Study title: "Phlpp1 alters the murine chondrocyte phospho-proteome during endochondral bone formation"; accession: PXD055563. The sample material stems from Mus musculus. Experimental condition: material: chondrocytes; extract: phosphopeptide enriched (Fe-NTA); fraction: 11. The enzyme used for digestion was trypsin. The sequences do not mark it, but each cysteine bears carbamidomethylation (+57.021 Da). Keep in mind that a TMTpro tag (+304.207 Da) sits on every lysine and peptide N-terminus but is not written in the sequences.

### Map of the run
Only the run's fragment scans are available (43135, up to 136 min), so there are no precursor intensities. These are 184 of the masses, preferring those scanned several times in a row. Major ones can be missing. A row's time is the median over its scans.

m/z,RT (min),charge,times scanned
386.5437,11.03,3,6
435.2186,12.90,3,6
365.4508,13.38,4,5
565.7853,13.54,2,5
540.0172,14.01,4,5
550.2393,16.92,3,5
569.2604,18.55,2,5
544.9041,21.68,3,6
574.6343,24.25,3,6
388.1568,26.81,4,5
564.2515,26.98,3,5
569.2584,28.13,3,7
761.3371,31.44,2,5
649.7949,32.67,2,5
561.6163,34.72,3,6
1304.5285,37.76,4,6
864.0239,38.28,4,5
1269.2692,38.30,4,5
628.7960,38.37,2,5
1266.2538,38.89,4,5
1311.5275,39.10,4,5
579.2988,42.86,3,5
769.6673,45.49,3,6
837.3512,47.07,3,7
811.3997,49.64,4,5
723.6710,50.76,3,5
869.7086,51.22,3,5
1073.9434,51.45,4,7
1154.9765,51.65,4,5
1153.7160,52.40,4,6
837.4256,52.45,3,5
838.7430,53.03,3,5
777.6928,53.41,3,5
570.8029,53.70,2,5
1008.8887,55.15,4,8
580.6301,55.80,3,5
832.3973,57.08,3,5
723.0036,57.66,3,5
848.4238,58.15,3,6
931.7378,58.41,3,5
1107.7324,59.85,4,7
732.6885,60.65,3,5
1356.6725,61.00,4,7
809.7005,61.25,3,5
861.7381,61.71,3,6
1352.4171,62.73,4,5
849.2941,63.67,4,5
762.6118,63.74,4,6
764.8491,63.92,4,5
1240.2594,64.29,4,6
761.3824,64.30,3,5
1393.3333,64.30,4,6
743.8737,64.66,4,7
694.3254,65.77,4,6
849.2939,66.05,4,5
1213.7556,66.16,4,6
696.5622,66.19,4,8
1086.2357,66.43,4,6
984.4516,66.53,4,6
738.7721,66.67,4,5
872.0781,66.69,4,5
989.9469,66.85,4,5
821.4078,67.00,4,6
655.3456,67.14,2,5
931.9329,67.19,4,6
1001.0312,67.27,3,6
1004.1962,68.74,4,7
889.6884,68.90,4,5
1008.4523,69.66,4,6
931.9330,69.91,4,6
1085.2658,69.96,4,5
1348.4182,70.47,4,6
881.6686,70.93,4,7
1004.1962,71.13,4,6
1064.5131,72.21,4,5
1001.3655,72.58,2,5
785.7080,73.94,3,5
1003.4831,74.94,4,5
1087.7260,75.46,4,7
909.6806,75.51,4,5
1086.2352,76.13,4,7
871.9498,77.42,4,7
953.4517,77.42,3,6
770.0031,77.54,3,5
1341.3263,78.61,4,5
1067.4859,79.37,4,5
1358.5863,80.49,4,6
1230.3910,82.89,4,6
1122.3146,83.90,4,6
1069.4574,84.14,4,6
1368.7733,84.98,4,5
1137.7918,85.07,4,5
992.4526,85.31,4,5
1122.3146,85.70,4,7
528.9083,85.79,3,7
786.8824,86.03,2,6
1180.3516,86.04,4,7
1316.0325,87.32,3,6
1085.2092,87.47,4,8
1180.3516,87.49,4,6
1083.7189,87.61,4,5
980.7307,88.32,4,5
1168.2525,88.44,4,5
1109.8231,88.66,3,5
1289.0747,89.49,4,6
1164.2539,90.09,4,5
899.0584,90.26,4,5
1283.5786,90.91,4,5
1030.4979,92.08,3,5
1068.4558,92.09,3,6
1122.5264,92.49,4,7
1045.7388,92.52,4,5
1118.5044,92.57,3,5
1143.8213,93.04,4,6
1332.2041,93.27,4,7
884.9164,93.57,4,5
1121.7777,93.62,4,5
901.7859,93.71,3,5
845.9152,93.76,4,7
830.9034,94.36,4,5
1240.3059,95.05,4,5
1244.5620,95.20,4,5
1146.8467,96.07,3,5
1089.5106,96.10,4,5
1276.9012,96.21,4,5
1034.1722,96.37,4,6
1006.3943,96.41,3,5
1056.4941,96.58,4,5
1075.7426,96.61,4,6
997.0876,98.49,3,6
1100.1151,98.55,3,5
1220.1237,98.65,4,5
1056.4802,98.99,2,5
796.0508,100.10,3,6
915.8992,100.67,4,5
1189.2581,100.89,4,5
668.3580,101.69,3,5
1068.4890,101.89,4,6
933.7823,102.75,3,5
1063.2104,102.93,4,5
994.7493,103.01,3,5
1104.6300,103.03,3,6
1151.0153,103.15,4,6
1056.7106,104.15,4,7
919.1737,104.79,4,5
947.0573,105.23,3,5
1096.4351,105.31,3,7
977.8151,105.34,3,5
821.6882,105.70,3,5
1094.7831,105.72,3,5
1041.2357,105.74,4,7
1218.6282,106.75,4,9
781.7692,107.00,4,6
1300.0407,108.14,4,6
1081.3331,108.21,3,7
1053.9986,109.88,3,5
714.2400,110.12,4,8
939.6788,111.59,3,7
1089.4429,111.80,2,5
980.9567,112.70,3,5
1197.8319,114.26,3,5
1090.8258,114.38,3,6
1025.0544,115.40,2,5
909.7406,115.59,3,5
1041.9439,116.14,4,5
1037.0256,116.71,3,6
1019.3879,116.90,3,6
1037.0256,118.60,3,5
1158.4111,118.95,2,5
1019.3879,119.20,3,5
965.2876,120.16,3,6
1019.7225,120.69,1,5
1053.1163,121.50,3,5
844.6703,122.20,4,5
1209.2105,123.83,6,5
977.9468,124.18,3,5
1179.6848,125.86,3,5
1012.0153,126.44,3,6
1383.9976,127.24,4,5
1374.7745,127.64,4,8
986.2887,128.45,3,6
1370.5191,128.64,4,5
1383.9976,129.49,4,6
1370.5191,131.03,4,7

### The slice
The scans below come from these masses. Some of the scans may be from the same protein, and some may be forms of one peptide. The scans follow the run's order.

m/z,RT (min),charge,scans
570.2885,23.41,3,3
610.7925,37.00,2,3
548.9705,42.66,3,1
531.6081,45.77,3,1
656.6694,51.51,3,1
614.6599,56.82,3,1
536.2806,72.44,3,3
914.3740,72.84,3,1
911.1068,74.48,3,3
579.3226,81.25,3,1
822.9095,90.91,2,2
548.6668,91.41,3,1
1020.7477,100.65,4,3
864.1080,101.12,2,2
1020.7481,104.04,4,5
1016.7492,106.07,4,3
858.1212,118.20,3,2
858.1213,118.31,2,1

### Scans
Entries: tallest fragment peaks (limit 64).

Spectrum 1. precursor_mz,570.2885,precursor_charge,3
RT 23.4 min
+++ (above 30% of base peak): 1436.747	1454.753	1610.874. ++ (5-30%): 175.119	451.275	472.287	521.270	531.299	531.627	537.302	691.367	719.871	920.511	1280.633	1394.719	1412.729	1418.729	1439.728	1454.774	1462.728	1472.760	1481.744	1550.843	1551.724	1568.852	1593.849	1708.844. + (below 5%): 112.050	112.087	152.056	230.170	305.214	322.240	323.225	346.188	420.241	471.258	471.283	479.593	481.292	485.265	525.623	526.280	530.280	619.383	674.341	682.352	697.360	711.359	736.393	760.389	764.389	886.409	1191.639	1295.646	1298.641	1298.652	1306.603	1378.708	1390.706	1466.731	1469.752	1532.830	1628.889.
What each peak is: 175.119 (y1 +R); 420.241 (b1 +D); 691.367 (b3 +RD); 346.188 (b3^2); 920.511 (y5-H3PO4); 1191.639 (y7-H3PO4); 674.341 (b3-NH3); 760.389 (b4-H3PO4); 1436.747 (b7-H3PO4); 1708.844 (precursor); 112.087 (R-NH3 immonium); 305.214 (whole tag)
Peptide call: DRDS[+79.9663]EKDR (secure, 99%)

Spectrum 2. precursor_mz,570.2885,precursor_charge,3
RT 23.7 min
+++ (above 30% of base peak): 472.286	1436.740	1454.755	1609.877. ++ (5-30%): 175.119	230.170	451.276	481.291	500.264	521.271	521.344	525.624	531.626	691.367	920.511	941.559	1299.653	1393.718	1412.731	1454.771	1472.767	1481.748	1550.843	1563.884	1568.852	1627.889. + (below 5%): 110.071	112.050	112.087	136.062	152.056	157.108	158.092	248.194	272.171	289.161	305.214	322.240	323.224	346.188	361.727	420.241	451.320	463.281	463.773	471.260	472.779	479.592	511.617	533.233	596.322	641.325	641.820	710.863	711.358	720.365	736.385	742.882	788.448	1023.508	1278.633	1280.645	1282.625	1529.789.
The same precursor as scan 1 and at about the same time. Recurring here: scan 1's b1, b3, b3^2 and y1.
What each peak is: 175.119 (y1 +R); 361.727 (y3^2 +KD); 420.241 (b1 +D); 691.367 (b3 +RD); 346.188 (b3^2); 157.108 (y1-H2O); 158.092 (y1-NH3); 920.511 (y5-H3PO4); 596.322 (y7-H3PO4^2); 112.087 (R-NH3 immonium); 305.214 (whole tag)
Peptide call: DRDS[+79.9663]EKDR (probable, 95%)

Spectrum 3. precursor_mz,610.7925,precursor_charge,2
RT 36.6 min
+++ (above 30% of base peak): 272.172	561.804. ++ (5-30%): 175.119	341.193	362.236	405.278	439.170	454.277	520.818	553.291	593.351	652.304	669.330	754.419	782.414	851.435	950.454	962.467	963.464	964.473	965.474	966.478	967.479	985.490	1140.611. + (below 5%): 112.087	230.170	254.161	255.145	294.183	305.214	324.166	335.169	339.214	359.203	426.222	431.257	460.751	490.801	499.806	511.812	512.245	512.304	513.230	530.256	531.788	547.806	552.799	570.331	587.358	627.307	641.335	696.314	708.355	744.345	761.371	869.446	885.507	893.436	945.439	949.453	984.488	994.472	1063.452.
What each peak is: 175.119 (y1 +R); 272.172 (y2 +P); 439.170 (y3 +S[+79.9663]); 782.414 (b4); 254.161 (y2-H2O); 255.145 (y2-NH3); 341.193 (y3-H3PO4); 851.435 (b5-H3PO4); 426.222 (b5-H3PO4^2); 754.419 (a4); 561.804 (precursor-H3PO4^2); 112.087 (R-NH3 immonium); 305.214 (whole tag)
Peptide call: M[+15.9949]SRSS[+79.9663]PR (uncertain, 40%) / something unlisted (uncertain, 60%)

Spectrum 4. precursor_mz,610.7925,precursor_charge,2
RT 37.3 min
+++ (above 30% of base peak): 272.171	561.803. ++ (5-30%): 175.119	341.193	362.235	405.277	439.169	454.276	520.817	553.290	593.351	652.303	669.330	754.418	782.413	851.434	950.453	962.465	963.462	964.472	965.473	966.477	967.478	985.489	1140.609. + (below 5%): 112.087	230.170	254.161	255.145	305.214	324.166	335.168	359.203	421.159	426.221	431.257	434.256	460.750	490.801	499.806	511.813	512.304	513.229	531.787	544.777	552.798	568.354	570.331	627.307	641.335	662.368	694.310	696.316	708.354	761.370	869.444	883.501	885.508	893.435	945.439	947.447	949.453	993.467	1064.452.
What each peak is: 175.119 (y1 +R); 272.171 (y2 +P); 439.169 (y3 +S[+79.9663]); 782.413 (b4); 254.161 (y2-H2O); 255.145 (y2-NH3); 341.193 (y3-H3PO4); 421.159 (y3-H2O); 851.434 (b5-H3PO4); 426.221 (b5-H3PO4^2); 754.418 (a4); 561.803 (precursor-H3PO4^2); 112.087 (R-NH3 immonium); 305.214 (whole tag)
Peptide call: M[+15.9949]SRSS[+79.9663]PR (uncertain, 40%) / something unlisted (uncertain, 60%)

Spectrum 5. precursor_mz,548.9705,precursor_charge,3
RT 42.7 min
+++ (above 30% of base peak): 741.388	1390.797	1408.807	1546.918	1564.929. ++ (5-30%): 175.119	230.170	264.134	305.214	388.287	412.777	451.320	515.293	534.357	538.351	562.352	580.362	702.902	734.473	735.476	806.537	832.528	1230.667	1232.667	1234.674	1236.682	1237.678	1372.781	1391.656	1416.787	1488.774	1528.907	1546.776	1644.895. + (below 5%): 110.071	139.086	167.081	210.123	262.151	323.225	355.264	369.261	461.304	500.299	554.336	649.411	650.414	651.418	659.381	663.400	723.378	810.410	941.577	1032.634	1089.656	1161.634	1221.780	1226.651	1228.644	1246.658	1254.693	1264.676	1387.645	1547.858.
What each peak is: 175.119 (y1 +R); 262.151 (y2 +S); 515.293 (y5 +GPV); 741.388 (y7 +PE); 369.261 (b1^2 +K); 723.378 (y7-H2O); 810.410 (y8-H3PO4); 806.537 (b2-H3PO4); 1032.634 (b4-H3PO4); 1089.656 (b5-H3PO4); 1644.895 (precursor); 305.214 (whole tag)
Peptide call: KS[+79.9663]PEGPVSR (secure, 99%)

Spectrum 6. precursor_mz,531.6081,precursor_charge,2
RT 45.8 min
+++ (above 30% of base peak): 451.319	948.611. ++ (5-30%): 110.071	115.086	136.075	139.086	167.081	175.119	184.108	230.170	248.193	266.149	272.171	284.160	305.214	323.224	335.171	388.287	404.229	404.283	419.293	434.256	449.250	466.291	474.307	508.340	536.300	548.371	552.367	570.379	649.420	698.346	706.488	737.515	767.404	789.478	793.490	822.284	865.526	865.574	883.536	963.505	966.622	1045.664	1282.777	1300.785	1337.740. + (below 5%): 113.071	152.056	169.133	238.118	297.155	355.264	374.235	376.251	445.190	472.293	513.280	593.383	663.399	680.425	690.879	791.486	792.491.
What each peak is: -
Peptide call: no reliable match

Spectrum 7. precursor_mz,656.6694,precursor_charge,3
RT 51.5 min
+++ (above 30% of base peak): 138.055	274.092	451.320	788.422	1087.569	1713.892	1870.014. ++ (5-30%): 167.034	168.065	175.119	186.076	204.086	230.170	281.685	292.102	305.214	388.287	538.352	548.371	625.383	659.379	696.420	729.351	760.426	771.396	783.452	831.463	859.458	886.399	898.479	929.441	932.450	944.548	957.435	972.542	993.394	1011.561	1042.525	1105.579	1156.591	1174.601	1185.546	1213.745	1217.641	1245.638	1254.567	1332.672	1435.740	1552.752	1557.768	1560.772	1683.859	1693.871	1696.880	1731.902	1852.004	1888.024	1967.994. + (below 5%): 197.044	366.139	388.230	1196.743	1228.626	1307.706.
What each peak is: 451.320 (y1 +K); 538.352 (y2 +S); 625.383 (y3 +S); 696.420 (y4 +A); 783.452 (y5 +S); 898.479 (y6 +D); 1011.561 (y7 +L); 886.399 (b4); 957.435 (b5 +A); 1185.546 (b7 +LD); 659.379 (b3-H3PO4); 788.422 (b4-H3PO4); 859.458 (b5-H3PO4); 972.542 (b6-H3PO4); 1087.569 (b7-H3PO4); 1174.601 (b8-H3PO4); 1254.567 (b8-H2O); 1245.638 (b9-H3PO4); 1332.672 (b10-H3PO4); 929.441 (a5); 1967.994 (precursor); 305.214 (whole tag)
Peptide call: RES[+79.9663]EALDSASSK (secure, 99%)

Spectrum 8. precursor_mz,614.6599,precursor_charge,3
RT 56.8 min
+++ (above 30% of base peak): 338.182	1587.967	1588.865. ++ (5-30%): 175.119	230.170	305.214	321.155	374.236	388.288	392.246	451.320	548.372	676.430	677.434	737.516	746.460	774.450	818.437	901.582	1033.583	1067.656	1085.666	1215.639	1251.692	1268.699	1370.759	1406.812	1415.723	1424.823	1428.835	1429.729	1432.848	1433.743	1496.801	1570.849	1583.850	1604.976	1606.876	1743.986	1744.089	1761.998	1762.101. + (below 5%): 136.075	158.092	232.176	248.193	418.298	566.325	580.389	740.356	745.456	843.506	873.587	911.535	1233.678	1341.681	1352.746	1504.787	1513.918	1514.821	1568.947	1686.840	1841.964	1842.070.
What each peak is: 175.119 (y1 +R); 338.182 (y2 +Y); 740.356 (y6); 1370.759 (y9 +PTK); 1504.787 (b8); 158.092 (y1-NH3); 321.155 (y2-NH3); 1352.746 (y9-H2O); 1406.812 (b8-H3PO4); 1841.964 (precursor); 136.075 (Y immonium); 305.214 (whole tag)
Peptide call: S[+79.9663]PTKSSLDYR (favoured, 70%) / SPT[+79.9663]KSSLDYR (outside chance, 15%) / something unlisted (outside chance, 15%)
The site of the modification is ambiguous.

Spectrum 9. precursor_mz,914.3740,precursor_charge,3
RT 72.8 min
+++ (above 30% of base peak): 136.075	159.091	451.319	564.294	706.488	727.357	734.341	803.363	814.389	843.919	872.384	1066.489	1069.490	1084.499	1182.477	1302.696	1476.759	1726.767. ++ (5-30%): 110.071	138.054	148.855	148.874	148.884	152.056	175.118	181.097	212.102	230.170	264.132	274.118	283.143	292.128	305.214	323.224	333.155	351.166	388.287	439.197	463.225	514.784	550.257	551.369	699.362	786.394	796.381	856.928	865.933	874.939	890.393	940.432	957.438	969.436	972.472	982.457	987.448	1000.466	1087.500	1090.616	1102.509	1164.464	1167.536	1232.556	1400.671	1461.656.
What each peak is: 175.118 (y1 +R); 463.225 (y4 +SNS); 550.257 (y5 +S); 734.341 (y7 +PS); 1182.477 (y11); 564.294 (b3 +GSD); 727.357 (b4 +Y); 814.389 (b5 +S); 1000.466 (b6 +W); 1087.500 (b7 +S); 803.363 (y8-H3PO4); 890.393 (y9-H3PO4); 987.448 (y10-H3PO4); 1084.499 (y11-H3PO4); 1164.464 (y11-H2O); 796.381 (b5-H2O); 982.457 (b6-H2O); 1069.490 (b7-H2O); 1232.556 (b8-H2O); 1461.656 (b10-H3PO4); 699.362 (a4); 786.394 (a5); 972.472 (a6); 264.132 (int. YQ-CO); 274.118 (int. SW); 292.128 (int. YQ); 136.075 (Y immonium); 159.091 (W immonium); 305.214 (whole tag)
Peptide call: GSDYSWSYQT[+79.9663]PPSS[+79.9663]PSSSNSR (probable, 90%)

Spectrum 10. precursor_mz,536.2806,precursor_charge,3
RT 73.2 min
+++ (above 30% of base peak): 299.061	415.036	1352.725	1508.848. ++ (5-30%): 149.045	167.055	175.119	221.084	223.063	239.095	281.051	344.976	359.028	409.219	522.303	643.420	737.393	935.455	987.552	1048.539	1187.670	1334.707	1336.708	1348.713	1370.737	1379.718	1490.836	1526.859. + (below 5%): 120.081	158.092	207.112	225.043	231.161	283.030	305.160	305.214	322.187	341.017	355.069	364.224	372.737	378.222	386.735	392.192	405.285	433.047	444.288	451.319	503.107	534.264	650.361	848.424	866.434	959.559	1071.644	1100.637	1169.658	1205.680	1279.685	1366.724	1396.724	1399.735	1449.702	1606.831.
What each peak is: 175.119 (y1 +R); 322.187 (y2 +F); 409.219 (y3 +S); 522.303 (y4 +L); 650.361 (y5 +Q); 737.393 (y6 +S); 866.434 (y7 +E); 231.161 (b1^2 +R); 158.092 (y1-NH3); 305.160 (y2-NH3); 392.192 (y3-NH3); 848.424 (y7-H2O); 935.455 (y8-H3PO4); 1048.539 (y9-H3PO4); 643.420 (b3-H3PO4); 386.735 (b4-H3PO4^2); 987.552 (b6-H3PO4); 534.264 (b6-H2O^2); 1100.637 (b7-H3PO4); 1187.670 (b8-H3PO4); 1606.831 (precursor); 120.081 (F immonium); 305.214 (whole tag)
Peptide call: RLS[+79.9663]ESQLSFR (secure, 99%)

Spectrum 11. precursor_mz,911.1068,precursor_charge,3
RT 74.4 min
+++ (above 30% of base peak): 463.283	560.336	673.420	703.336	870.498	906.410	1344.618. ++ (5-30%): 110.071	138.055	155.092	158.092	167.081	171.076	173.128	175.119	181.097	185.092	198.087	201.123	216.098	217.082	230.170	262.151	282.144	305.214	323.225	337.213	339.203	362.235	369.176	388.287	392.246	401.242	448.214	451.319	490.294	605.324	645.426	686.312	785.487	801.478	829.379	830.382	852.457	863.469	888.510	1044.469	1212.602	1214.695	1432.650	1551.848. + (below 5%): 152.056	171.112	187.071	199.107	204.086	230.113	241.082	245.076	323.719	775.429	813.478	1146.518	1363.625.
What each peak is: 175.119 (y1 +R); 262.151 (y2 +S); 448.214 (y4 +GE); 703.336 (y7 +PGT); 392.246 (b1 +S); 463.283 (b2 +A); 560.336 (b3 +P); 673.420 (b4 +L); 801.478 (b5 +Q); 888.510 (b6 +S); 158.092 (y1-NH3); 216.098 (y4-NH3^2); 686.312 (y7-NH3); 829.379 (y9-H3PO4); 1044.469 (y11-H3PO4); 870.498 (b6-H2O); 645.426 (a4); 167.081 (int. SP-H2O); 171.112 (int. PT-CO); 173.128 (int. SL-CO); 181.097 (int. PT-H2O); 185.092 (int. SP); 187.071 (int. GE); 199.107 (int. PT); 201.123 (int. SL); 217.082 (int. ES); 339.203 (int. PLQ); 305.214 (whole tag)
Peptide call: SAPLQSLTTSPTTSQGS[+79.9663]PGTGESR (probable, 95%)

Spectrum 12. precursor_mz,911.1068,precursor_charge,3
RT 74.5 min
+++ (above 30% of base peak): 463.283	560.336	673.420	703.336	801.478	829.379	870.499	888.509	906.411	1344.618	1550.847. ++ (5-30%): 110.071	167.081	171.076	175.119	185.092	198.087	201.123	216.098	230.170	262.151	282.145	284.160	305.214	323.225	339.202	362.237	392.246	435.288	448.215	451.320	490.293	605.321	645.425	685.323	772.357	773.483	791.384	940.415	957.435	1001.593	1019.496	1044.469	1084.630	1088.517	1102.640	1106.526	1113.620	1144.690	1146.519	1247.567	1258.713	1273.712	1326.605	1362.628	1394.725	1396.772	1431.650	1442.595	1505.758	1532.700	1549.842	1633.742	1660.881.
Same precursor as scan 11 and at about the same time. The peaks in common include that scan's b3, b4, b5, b6, y1, y2, y4 and y7.
What each peak is: 175.119 (y1 +R); 262.151 (y2 +S); 448.215 (y4 +GE); 703.336 (y7 +PGT); 392.246 (b1 +S); 463.283 (b2 +A); 560.336 (b3 +P); 673.420 (b4 +L); 801.478 (b5 +Q); 888.509 (b6 +S); 1001.593 (b7 +L); 1102.640 (b8 +T); 216.098 (y4-NH3^2); 685.323 (y7-H2O); 772.357 (y8-H3PO4); 829.379 (y9-H3PO4); 957.435 (y10-H3PO4); 1044.469 (y11-H3PO4); 870.499 (b6-H2O); 1084.630 (b8-H2O); 435.288 (a2); 645.425 (a4); 773.483 (a5); 167.081 (int. SP-H2O); 185.092 (int. SP); 201.123 (int. SL); 339.202 (int. PLQ); 305.214 (whole tag)
Peptide call: SAPLQSLTTSPTTSQGS[+79.9663]PGTGESR (secure, 99%)

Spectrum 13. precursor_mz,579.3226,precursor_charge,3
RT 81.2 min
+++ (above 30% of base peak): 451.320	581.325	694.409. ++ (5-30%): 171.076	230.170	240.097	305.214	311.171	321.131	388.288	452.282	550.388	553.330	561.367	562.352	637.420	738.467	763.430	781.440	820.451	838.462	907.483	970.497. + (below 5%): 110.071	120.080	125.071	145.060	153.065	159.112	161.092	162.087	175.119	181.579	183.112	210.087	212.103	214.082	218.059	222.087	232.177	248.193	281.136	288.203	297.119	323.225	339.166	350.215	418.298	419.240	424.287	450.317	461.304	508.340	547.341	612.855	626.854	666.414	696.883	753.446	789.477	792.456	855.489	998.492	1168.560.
What each peak is: 451.320 (y1 +K); 550.388 (y2 +V); 637.420 (y3 +S); 738.467 (y4 +T); 452.282 (b1 +F); 581.325 (b2 +E); 694.409 (b3 +L); 781.440 (b4 +S); 838.462 (b5 +G); 998.492 (b6 +C); 763.430 (b4-H2O); 820.451 (b5-H2O); 1168.560 (b8-H2O); 424.287 (a1); 553.330 (a2); 666.414 (a3); 753.446 (a4); 970.497 (a6); 145.060 (int. SG); 218.059 (int. GC); 120.080 (F immonium); 305.214 (whole tag)
Peptide call: FELSGCTSVK (secure, 99%)

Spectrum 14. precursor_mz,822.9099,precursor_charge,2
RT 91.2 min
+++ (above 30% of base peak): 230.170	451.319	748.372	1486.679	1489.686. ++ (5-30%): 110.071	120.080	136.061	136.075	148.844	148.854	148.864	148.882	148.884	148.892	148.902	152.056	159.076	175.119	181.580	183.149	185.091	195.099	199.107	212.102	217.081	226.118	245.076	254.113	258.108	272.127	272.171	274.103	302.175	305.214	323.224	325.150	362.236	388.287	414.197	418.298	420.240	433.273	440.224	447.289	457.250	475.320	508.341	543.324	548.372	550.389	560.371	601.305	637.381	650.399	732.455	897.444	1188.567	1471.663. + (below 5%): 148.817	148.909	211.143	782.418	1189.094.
What each peak is: 175.119 (y1 +R); 457.250 (y4 +PAN); 601.305 (y6 +GS); 748.372 (y7 +F); 362.236 (b1 +G); 475.320 (b2 +L); 782.418 (b4 +FC); 897.444 (b5 +D); 1188.567 (b8 +FGS); 440.224 (y4-NH3); 120.080 (F immonium); 305.214 (whole tag)
Peptide call: GLFCDFGSPANR (probable, 90%)

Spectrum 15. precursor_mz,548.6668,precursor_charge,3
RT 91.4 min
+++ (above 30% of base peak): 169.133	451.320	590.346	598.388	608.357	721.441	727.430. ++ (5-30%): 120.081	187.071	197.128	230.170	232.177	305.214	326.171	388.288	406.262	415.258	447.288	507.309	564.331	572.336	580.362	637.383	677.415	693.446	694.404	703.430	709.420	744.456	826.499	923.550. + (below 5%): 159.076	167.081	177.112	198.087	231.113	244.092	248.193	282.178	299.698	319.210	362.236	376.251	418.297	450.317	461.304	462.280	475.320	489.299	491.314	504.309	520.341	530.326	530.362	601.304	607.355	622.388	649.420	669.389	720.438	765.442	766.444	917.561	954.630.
What each peak is: 451.320 (y1 +K); 598.388 (y2 +F); 299.698 (y2^2); 727.430 (y3 +E); 826.499 (y4 +V); 923.550 (y5 +P); 462.280 (y5^2); 406.262 (b1 +T); 507.309 (b2 +T); 608.357 (b3 +T); 721.441 (b4 +L); 917.561 (b6 +PV); 709.420 (y3-H2O); 489.299 (b2-H2O); 590.346 (b3-H2O); 703.430 (b4-H2O); 580.362 (a3); 693.446 (a4); 169.133 (int. PV-CO); 197.128 (int. PV); 326.171 (int. PVE); 120.081 (F immonium); 305.214 (whole tag)
Peptide call: TTTLPVEFK (secure, 99%)

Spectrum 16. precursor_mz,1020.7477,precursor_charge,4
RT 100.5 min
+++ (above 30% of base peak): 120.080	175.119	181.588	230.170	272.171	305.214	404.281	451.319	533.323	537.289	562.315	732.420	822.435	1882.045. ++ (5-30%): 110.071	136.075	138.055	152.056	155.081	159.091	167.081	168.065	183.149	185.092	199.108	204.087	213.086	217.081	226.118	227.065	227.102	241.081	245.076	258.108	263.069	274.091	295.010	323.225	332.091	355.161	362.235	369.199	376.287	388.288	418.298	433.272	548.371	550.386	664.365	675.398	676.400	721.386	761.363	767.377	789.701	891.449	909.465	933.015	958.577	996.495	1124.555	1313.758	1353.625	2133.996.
What each peak is: 175.119 (y1 +R); 272.171 (y2 +P); 404.281 (b1 +V); 533.323 (b2 +E); 664.365 (b3 +M); 721.386 (b4 +G); 822.435 (b5 +T); 909.465 (b6 +S); 996.495 (b7 +S); 1124.555 (b8 +Q); 1353.625 (b10 +ND); 958.577 (y6-H3PO4); 1313.758 (y9-H3PO4); 1882.045 (y14-H3PO4); 891.449 (b6-H2O); 2133.996 (b17-CH4SO); 376.287 (a1); 355.161 (int. PQE); 159.091 (W immonium); 305.214 (whole tag)
Peptide call: VEMGTSSQNDVDM[+15.9949]SWIPQETLNQINKAS[+79.9663]PR (probable, 90%)

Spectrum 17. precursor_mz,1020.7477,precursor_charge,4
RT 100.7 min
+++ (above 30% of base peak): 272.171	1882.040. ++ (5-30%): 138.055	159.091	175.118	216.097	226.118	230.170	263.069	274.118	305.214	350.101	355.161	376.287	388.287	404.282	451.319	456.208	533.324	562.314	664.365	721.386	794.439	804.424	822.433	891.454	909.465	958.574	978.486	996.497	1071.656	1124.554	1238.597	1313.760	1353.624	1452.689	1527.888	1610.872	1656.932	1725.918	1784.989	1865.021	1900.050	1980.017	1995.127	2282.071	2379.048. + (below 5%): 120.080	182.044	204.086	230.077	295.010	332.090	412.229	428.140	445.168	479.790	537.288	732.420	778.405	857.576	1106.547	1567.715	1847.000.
Same precursor as scan 16 and at about the same time. Recurring here: that scan's b4, b5, b6, b7, b8, b10, y1 and y2.
What each peak is: 175.118 (y1 +R); 272.171 (y2 +P); 1980.017 (y14); 404.282 (b1 +V); 533.324 (b2 +E); 664.365 (b3 +M); 721.386 (b4 +G); 822.433 (b5 +T); 909.465 (b6 +S); 996.497 (b7 +S); 1124.554 (b8 +Q); 1238.597 (b9 +N); 1353.624 (b10 +D); 1452.689 (b11 +V); 1567.715 (b12 +D); 412.229 (y4-H3PO4); 958.574 (y6-H3PO4); 479.790 (y6-H3PO4^2); 1071.656 (y7-H3PO4); 1313.760 (y9-H3PO4); 1527.888 (y11-H3PO4); 1656.932 (y12-H3PO4); 1784.989 (y13-H3PO4); 1882.040 (y14-H3PO4); 1995.127 (y15-H3PO4); 804.424 (b5-H2O); 891.454 (b6-H2O); 978.486 (b7-H2O); 1106.547 (b8-H2O); 376.287 (a1); 794.439 (a5); 216.097 (int. SQ); 226.118 (int. PQ); 230.077 (int. ND); 263.069 (int. DM[+15.9949]); 274.118 (int. SW); 332.090 (int. DM[+15.9949]S-H2O); 350.101 (int. DM[+15.9949]S); 355.161 (int. PQE); 445.168 (int. SQND); 456.208 (int. PQET); 159.091 (W immonium); 305.214 (whole tag)
Peptide call: VEMGTSSQNDVDM[+15.9949]SWIPQETLNQINKAS[+79.9663]PR (secure, 98%)

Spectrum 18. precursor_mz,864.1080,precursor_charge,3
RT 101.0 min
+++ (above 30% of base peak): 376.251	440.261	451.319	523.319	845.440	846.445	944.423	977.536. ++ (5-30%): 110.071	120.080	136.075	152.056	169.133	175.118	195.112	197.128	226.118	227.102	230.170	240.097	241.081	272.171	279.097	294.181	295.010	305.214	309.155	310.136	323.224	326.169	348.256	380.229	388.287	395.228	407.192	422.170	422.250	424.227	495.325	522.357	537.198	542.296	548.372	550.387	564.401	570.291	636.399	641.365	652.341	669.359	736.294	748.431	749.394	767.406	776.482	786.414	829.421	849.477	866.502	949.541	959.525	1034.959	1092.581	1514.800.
What each peak is: 175.118 (y1 +R); 440.261 (y4 +PPA); 944.423 (y8); 376.251 (b1 +A); 523.319 (b2 +F); 748.431 (b4 +PQ); 849.477 (b5 +T); 977.536 (b6 +Q); 422.250 (y4-H2O); 652.341 (y6-H3PO4); 749.394 (y7-H3PO4); 846.445 (y8-H3PO4); 1092.581 (y10-H3PO4); 1514.800 (y14-H3PO4); 959.525 (b6-H2O); 348.256 (a1); 495.325 (a2); 949.541 (a6); 169.133 (int. PV-CO); 195.112 (int. PP); 197.128 (int. PV); 226.118 (int. PQ); 227.102 (int. PE); 294.181 (int. PPV); 326.169 (int. PVE); 570.291 (int. PPVEF); 669.359 (int. PPVEFV); 120.080 (F immonium); 305.214 (whole tag)
Peptide call: AFPQTQPPVEFVPPET[+79.9663]PPAR isolated at M+1 (secure, 99%)

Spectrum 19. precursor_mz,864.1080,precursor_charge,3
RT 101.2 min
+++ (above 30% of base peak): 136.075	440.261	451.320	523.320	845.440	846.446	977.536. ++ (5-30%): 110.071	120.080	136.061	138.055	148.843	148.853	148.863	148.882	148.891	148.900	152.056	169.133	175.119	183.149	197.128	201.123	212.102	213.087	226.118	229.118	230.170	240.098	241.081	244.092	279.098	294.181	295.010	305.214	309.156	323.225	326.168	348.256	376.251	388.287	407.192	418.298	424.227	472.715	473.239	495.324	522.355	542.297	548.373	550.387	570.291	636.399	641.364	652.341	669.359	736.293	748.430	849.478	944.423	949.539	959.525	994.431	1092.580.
What each peak is: 175.119 (y1 +R); 440.261 (y4 +PPA); 944.423 (y8); 472.715 (y8^2); 376.251 (b1 +A); 523.320 (b2 +F); 748.430 (b4 +PQ); 849.478 (b5 +T); 977.536 (b6 +Q); 652.341 (y6-H3PO4); 846.446 (y8-H3PO4); 1092.580 (y10-H3PO4); 959.525 (b6-H2O); 348.256 (a1); 495.324 (a2); 949.539 (a6); 169.133 (int. PV-CO); 197.128 (int. PV); 201.123 (int. VE-CO); 226.118 (int. PQ); 229.118 (int. VE); 294.181 (int. PPV); 326.168 (int. PVE); 473.239 (int. PVEF); 570.291 (int. PPVEF); 669.359 (int. PPVEFV); 120.080 (F immonium); 305.214 (whole tag)
Peptide call: AFPQTQPPVEFVPPET[+79.9663]PPAR isolated at M+1 (secure, 99%)

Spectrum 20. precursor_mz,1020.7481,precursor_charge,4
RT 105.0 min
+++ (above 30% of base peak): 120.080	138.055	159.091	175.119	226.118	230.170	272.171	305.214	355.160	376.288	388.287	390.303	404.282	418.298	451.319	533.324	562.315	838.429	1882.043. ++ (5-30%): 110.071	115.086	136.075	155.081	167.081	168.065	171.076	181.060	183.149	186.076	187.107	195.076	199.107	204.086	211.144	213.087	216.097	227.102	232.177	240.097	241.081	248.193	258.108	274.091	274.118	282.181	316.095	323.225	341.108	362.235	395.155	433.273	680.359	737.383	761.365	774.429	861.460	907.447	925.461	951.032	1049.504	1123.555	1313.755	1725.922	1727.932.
Same precursor as scan 16, but 5 min later. A modification may sit on another residue here, which would move the fragments between the two sites. Recurring here: scan 16's b1, b2, y1 and y2.
What each peak is: 175.119 (y1 +R); 272.171 (y2 +P); 404.282 (b1 +V); 533.324 (b2 +E); 680.359 (b3 +M[+15.9949]); 737.383 (b4 +G); 838.429 (b5 +T); 925.461 (b6 +S); 1313.755 (y9-H3PO4); 1882.043 (y14-H3PO4); 774.429 (b5-CH4SO); 861.460 (b6-CH4SO); 907.447 (b6-H2O); 376.288 (a1); 355.160 (int. PQE); 159.091 (W immonium); 305.214 (whole tag)
Peptide call: VEM[+15.9949]GTSSQNDVDMSWIPQETLNQINKAS[+79.9663]PR (probable, 90%)

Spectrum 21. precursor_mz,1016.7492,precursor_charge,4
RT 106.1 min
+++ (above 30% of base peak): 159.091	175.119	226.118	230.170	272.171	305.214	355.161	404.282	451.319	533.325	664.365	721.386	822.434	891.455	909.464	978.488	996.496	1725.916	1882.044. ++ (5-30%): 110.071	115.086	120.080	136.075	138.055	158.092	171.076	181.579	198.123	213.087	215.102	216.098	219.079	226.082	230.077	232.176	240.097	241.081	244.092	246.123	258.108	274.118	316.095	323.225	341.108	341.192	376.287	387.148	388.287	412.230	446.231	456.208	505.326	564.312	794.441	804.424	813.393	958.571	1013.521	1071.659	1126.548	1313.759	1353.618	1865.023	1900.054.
Against scan 16, this peptide measures about 15.99 Da lighter. Shared peaks include scan 16's b3, b4, b5, b6, b7, b10, y1 and y2.
What each peak is: 175.119 (y1 +R); 272.171 (y2 +P); 404.282 (b1 +V); 533.325 (b2 +E); 664.365 (b3 +M); 721.386 (b4 +G); 822.434 (b5 +T); 909.464 (b6 +S); 996.496 (b7 +S); 1353.618 (b10 +QND); 158.092 (y1-NH3); 341.192 (y3-H3PO4); 412.230 (y4-H3PO4); 958.571 (y6-H3PO4); 1071.659 (y7-H3PO4); 1313.759 (y9-H3PO4); 1882.044 (y14-H3PO4); 804.424 (b5-H2O); 891.455 (b6-H2O); 978.488 (b7-H2O); 376.287 (a1); 505.326 (a2); 794.441 (a5); 198.123 (int. PQ-CO); 215.102 (int. DV); 216.098 (int. SQ); 219.079 (int. MS); 226.118 (int. PQ); 230.077 (int. ND); 240.097 (int. QE-H2O); 246.123 (int. SW-CO); 258.108 (int. QE); 274.118 (int. SW); 355.161 (int. PQE); 456.208 (int. PQET); 159.091 (W immonium); 305.214 (whole tag)
Peptide call: VEMGTSSQNDVDMSWIPQETLNQINKAS[+79.9663]PR (secure, 99%)

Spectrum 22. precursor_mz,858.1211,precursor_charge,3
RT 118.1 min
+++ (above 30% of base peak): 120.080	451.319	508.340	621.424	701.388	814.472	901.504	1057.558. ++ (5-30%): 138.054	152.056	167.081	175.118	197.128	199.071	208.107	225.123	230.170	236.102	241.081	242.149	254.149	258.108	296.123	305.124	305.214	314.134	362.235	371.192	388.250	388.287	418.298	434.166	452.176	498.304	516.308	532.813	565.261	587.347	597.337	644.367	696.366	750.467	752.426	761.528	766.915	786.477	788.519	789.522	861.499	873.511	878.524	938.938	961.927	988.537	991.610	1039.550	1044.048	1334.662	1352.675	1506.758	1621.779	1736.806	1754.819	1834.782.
What each peak is: 451.319 (y1 +K); 508.340 (y2 +G); 621.424 (y3 +L); 750.467 (y4 +E); 878.524 (y5 +Q); 991.610 (y6 +L); 362.235 (b1 +G); 516.308 (b3 +PG); 587.347 (b4 +A); 644.367 (b5 +G); 701.388 (b6 +G); 814.472 (b7 +L); 901.504 (b8 +S); 988.537 (b9 +S); 861.499 (y5-NH3); 498.304 (b3-H2O); 786.477 (a7); 873.511 (a8); 242.149 (int. LQ); 258.108 (int. QE); 296.123 (int. PSE-H2O); 314.134 (int. PSE); 371.192 (int. LQE); 305.214 (whole tag)
Peptide call: GPGAGGLSSS[+79.9663]PSEILQELGK (favoured, 80%) / GPGAGGLSSSPS[+79.9663]EILQELGK (outside chance, 15%)
The site of the modification is ambiguous.

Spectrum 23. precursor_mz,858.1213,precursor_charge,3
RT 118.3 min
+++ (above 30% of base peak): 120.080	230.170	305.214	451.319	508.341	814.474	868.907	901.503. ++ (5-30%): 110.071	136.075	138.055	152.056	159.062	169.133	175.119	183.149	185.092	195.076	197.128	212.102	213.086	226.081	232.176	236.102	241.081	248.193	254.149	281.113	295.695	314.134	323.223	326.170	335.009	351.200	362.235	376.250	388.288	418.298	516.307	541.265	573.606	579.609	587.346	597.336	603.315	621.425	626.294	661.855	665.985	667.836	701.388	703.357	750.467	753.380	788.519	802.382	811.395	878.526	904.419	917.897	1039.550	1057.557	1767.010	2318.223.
What each peak is: 451.319 (y1 +K); 508.341 (y2 +G); 621.425 (y3 +L); 750.467 (y4 +E); 878.526 (y5 +Q); 362.235 (b1 +G); 516.307 (b3 +PG); 587.346 (b4 +A); 701.388 (b6 +GG); 814.474 (b7 +L); 901.503 (b8 +S); 314.134 (int. PSE); 305.214 (whole tag)
Peptide call: GPGAGGLSSS[+79.9663]PSEILQELGK (favoured, 80%) / GPGAGGLSS[+79.9663]SPSEILQELGK (outside chance, 10%) / GPGAGGLSSSPS[+79.9663]EILQELGK (outside chance, 5%)
The site of the modification is ambiguous.

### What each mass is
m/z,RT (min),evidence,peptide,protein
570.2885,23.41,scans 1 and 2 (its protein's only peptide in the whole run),DRDS[+79.9663]EKDR,Prpf40a (rests on one peptide)
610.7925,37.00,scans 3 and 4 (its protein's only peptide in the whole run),M[+15.9949]SRSS[+79.9663]PR (only a guess),"Chst2, if the peptide is right (rests on one peptide)"
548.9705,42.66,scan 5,KS[+79.9663]PEGPVSR,Usp36
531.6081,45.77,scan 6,not assigned,-
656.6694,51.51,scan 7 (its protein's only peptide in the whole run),RES[+79.9663]EALDSASSK,Atxn1l (rests on one peptide)
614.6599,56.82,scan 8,S[+79.9663]PTKSSLDYR (site uncertain),Rbm14
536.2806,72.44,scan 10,RLS[+79.9663]ESQLSFR,Rbm14
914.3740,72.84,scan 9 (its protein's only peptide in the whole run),GSDYSWSYQT[+79.9663]PPSS[+79.9663]PSSSNSR,Mtss2 (rests on one peptide)
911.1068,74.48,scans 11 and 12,SAPLQSLTTSPTTSQGS[+79.9663]PGTGESR,Usp36
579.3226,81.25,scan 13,FELSGCTSVK,Ccn2
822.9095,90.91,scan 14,GLFCDFGSPANR,Ccn2
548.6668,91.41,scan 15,TTTLPVEFK,Ccn2
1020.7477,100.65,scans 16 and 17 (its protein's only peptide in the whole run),VEMGTSSQNDVDM[+15.9949]SWIPQETLNQINKAS[+79.9663]PR,Ssr1 (rests on one peptide)
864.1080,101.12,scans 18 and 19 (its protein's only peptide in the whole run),AFPQTQPPVEFVPPET[+79.9663]PPAR isolated at M+1,Zfyve26 (rests on one peptide)
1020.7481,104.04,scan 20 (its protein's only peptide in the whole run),VEM[+15.9949]GTSSQNDVDMSWIPQETLNQINKAS[+79.9663]PR,Ssr1 (rests on one peptide)
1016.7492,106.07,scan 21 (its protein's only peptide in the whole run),VEMGTSSQNDVDMSWIPQETLNQINKAS[+79.9663]PR,Ssr1 (rests on one peptide)
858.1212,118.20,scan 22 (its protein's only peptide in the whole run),GPGAGGLSSS[+79.9663]PSEILQELGK (site uncertain),Gls (rests on one peptide)
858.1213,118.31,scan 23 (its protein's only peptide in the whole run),GPGAGGLSSS[+79.9663]PSEILQELGK (site uncertain),Gls (rests on one peptide)

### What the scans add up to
- Scans 5, 11 and 12: 2 peptides of Ubiquitin carboxyl-terminal hydrolase 36 (Usp36, B1AQJ2). These scans cover residues 428-436 and 538-561 of its 1098 residues.
- Scans 8 and 10: 2 peptides of RNA-binding protein 14 (Rbm14, Q8C2Q3). These scans cover residues 616-625 and 627-636 of its 669 residues.
- Scans 13, 14 and 15: 3 peptides of CCN family member 2 (Ccn2, P29268). These scans cover residues 78-89, 267-276 and 297-305 of its 348 residues.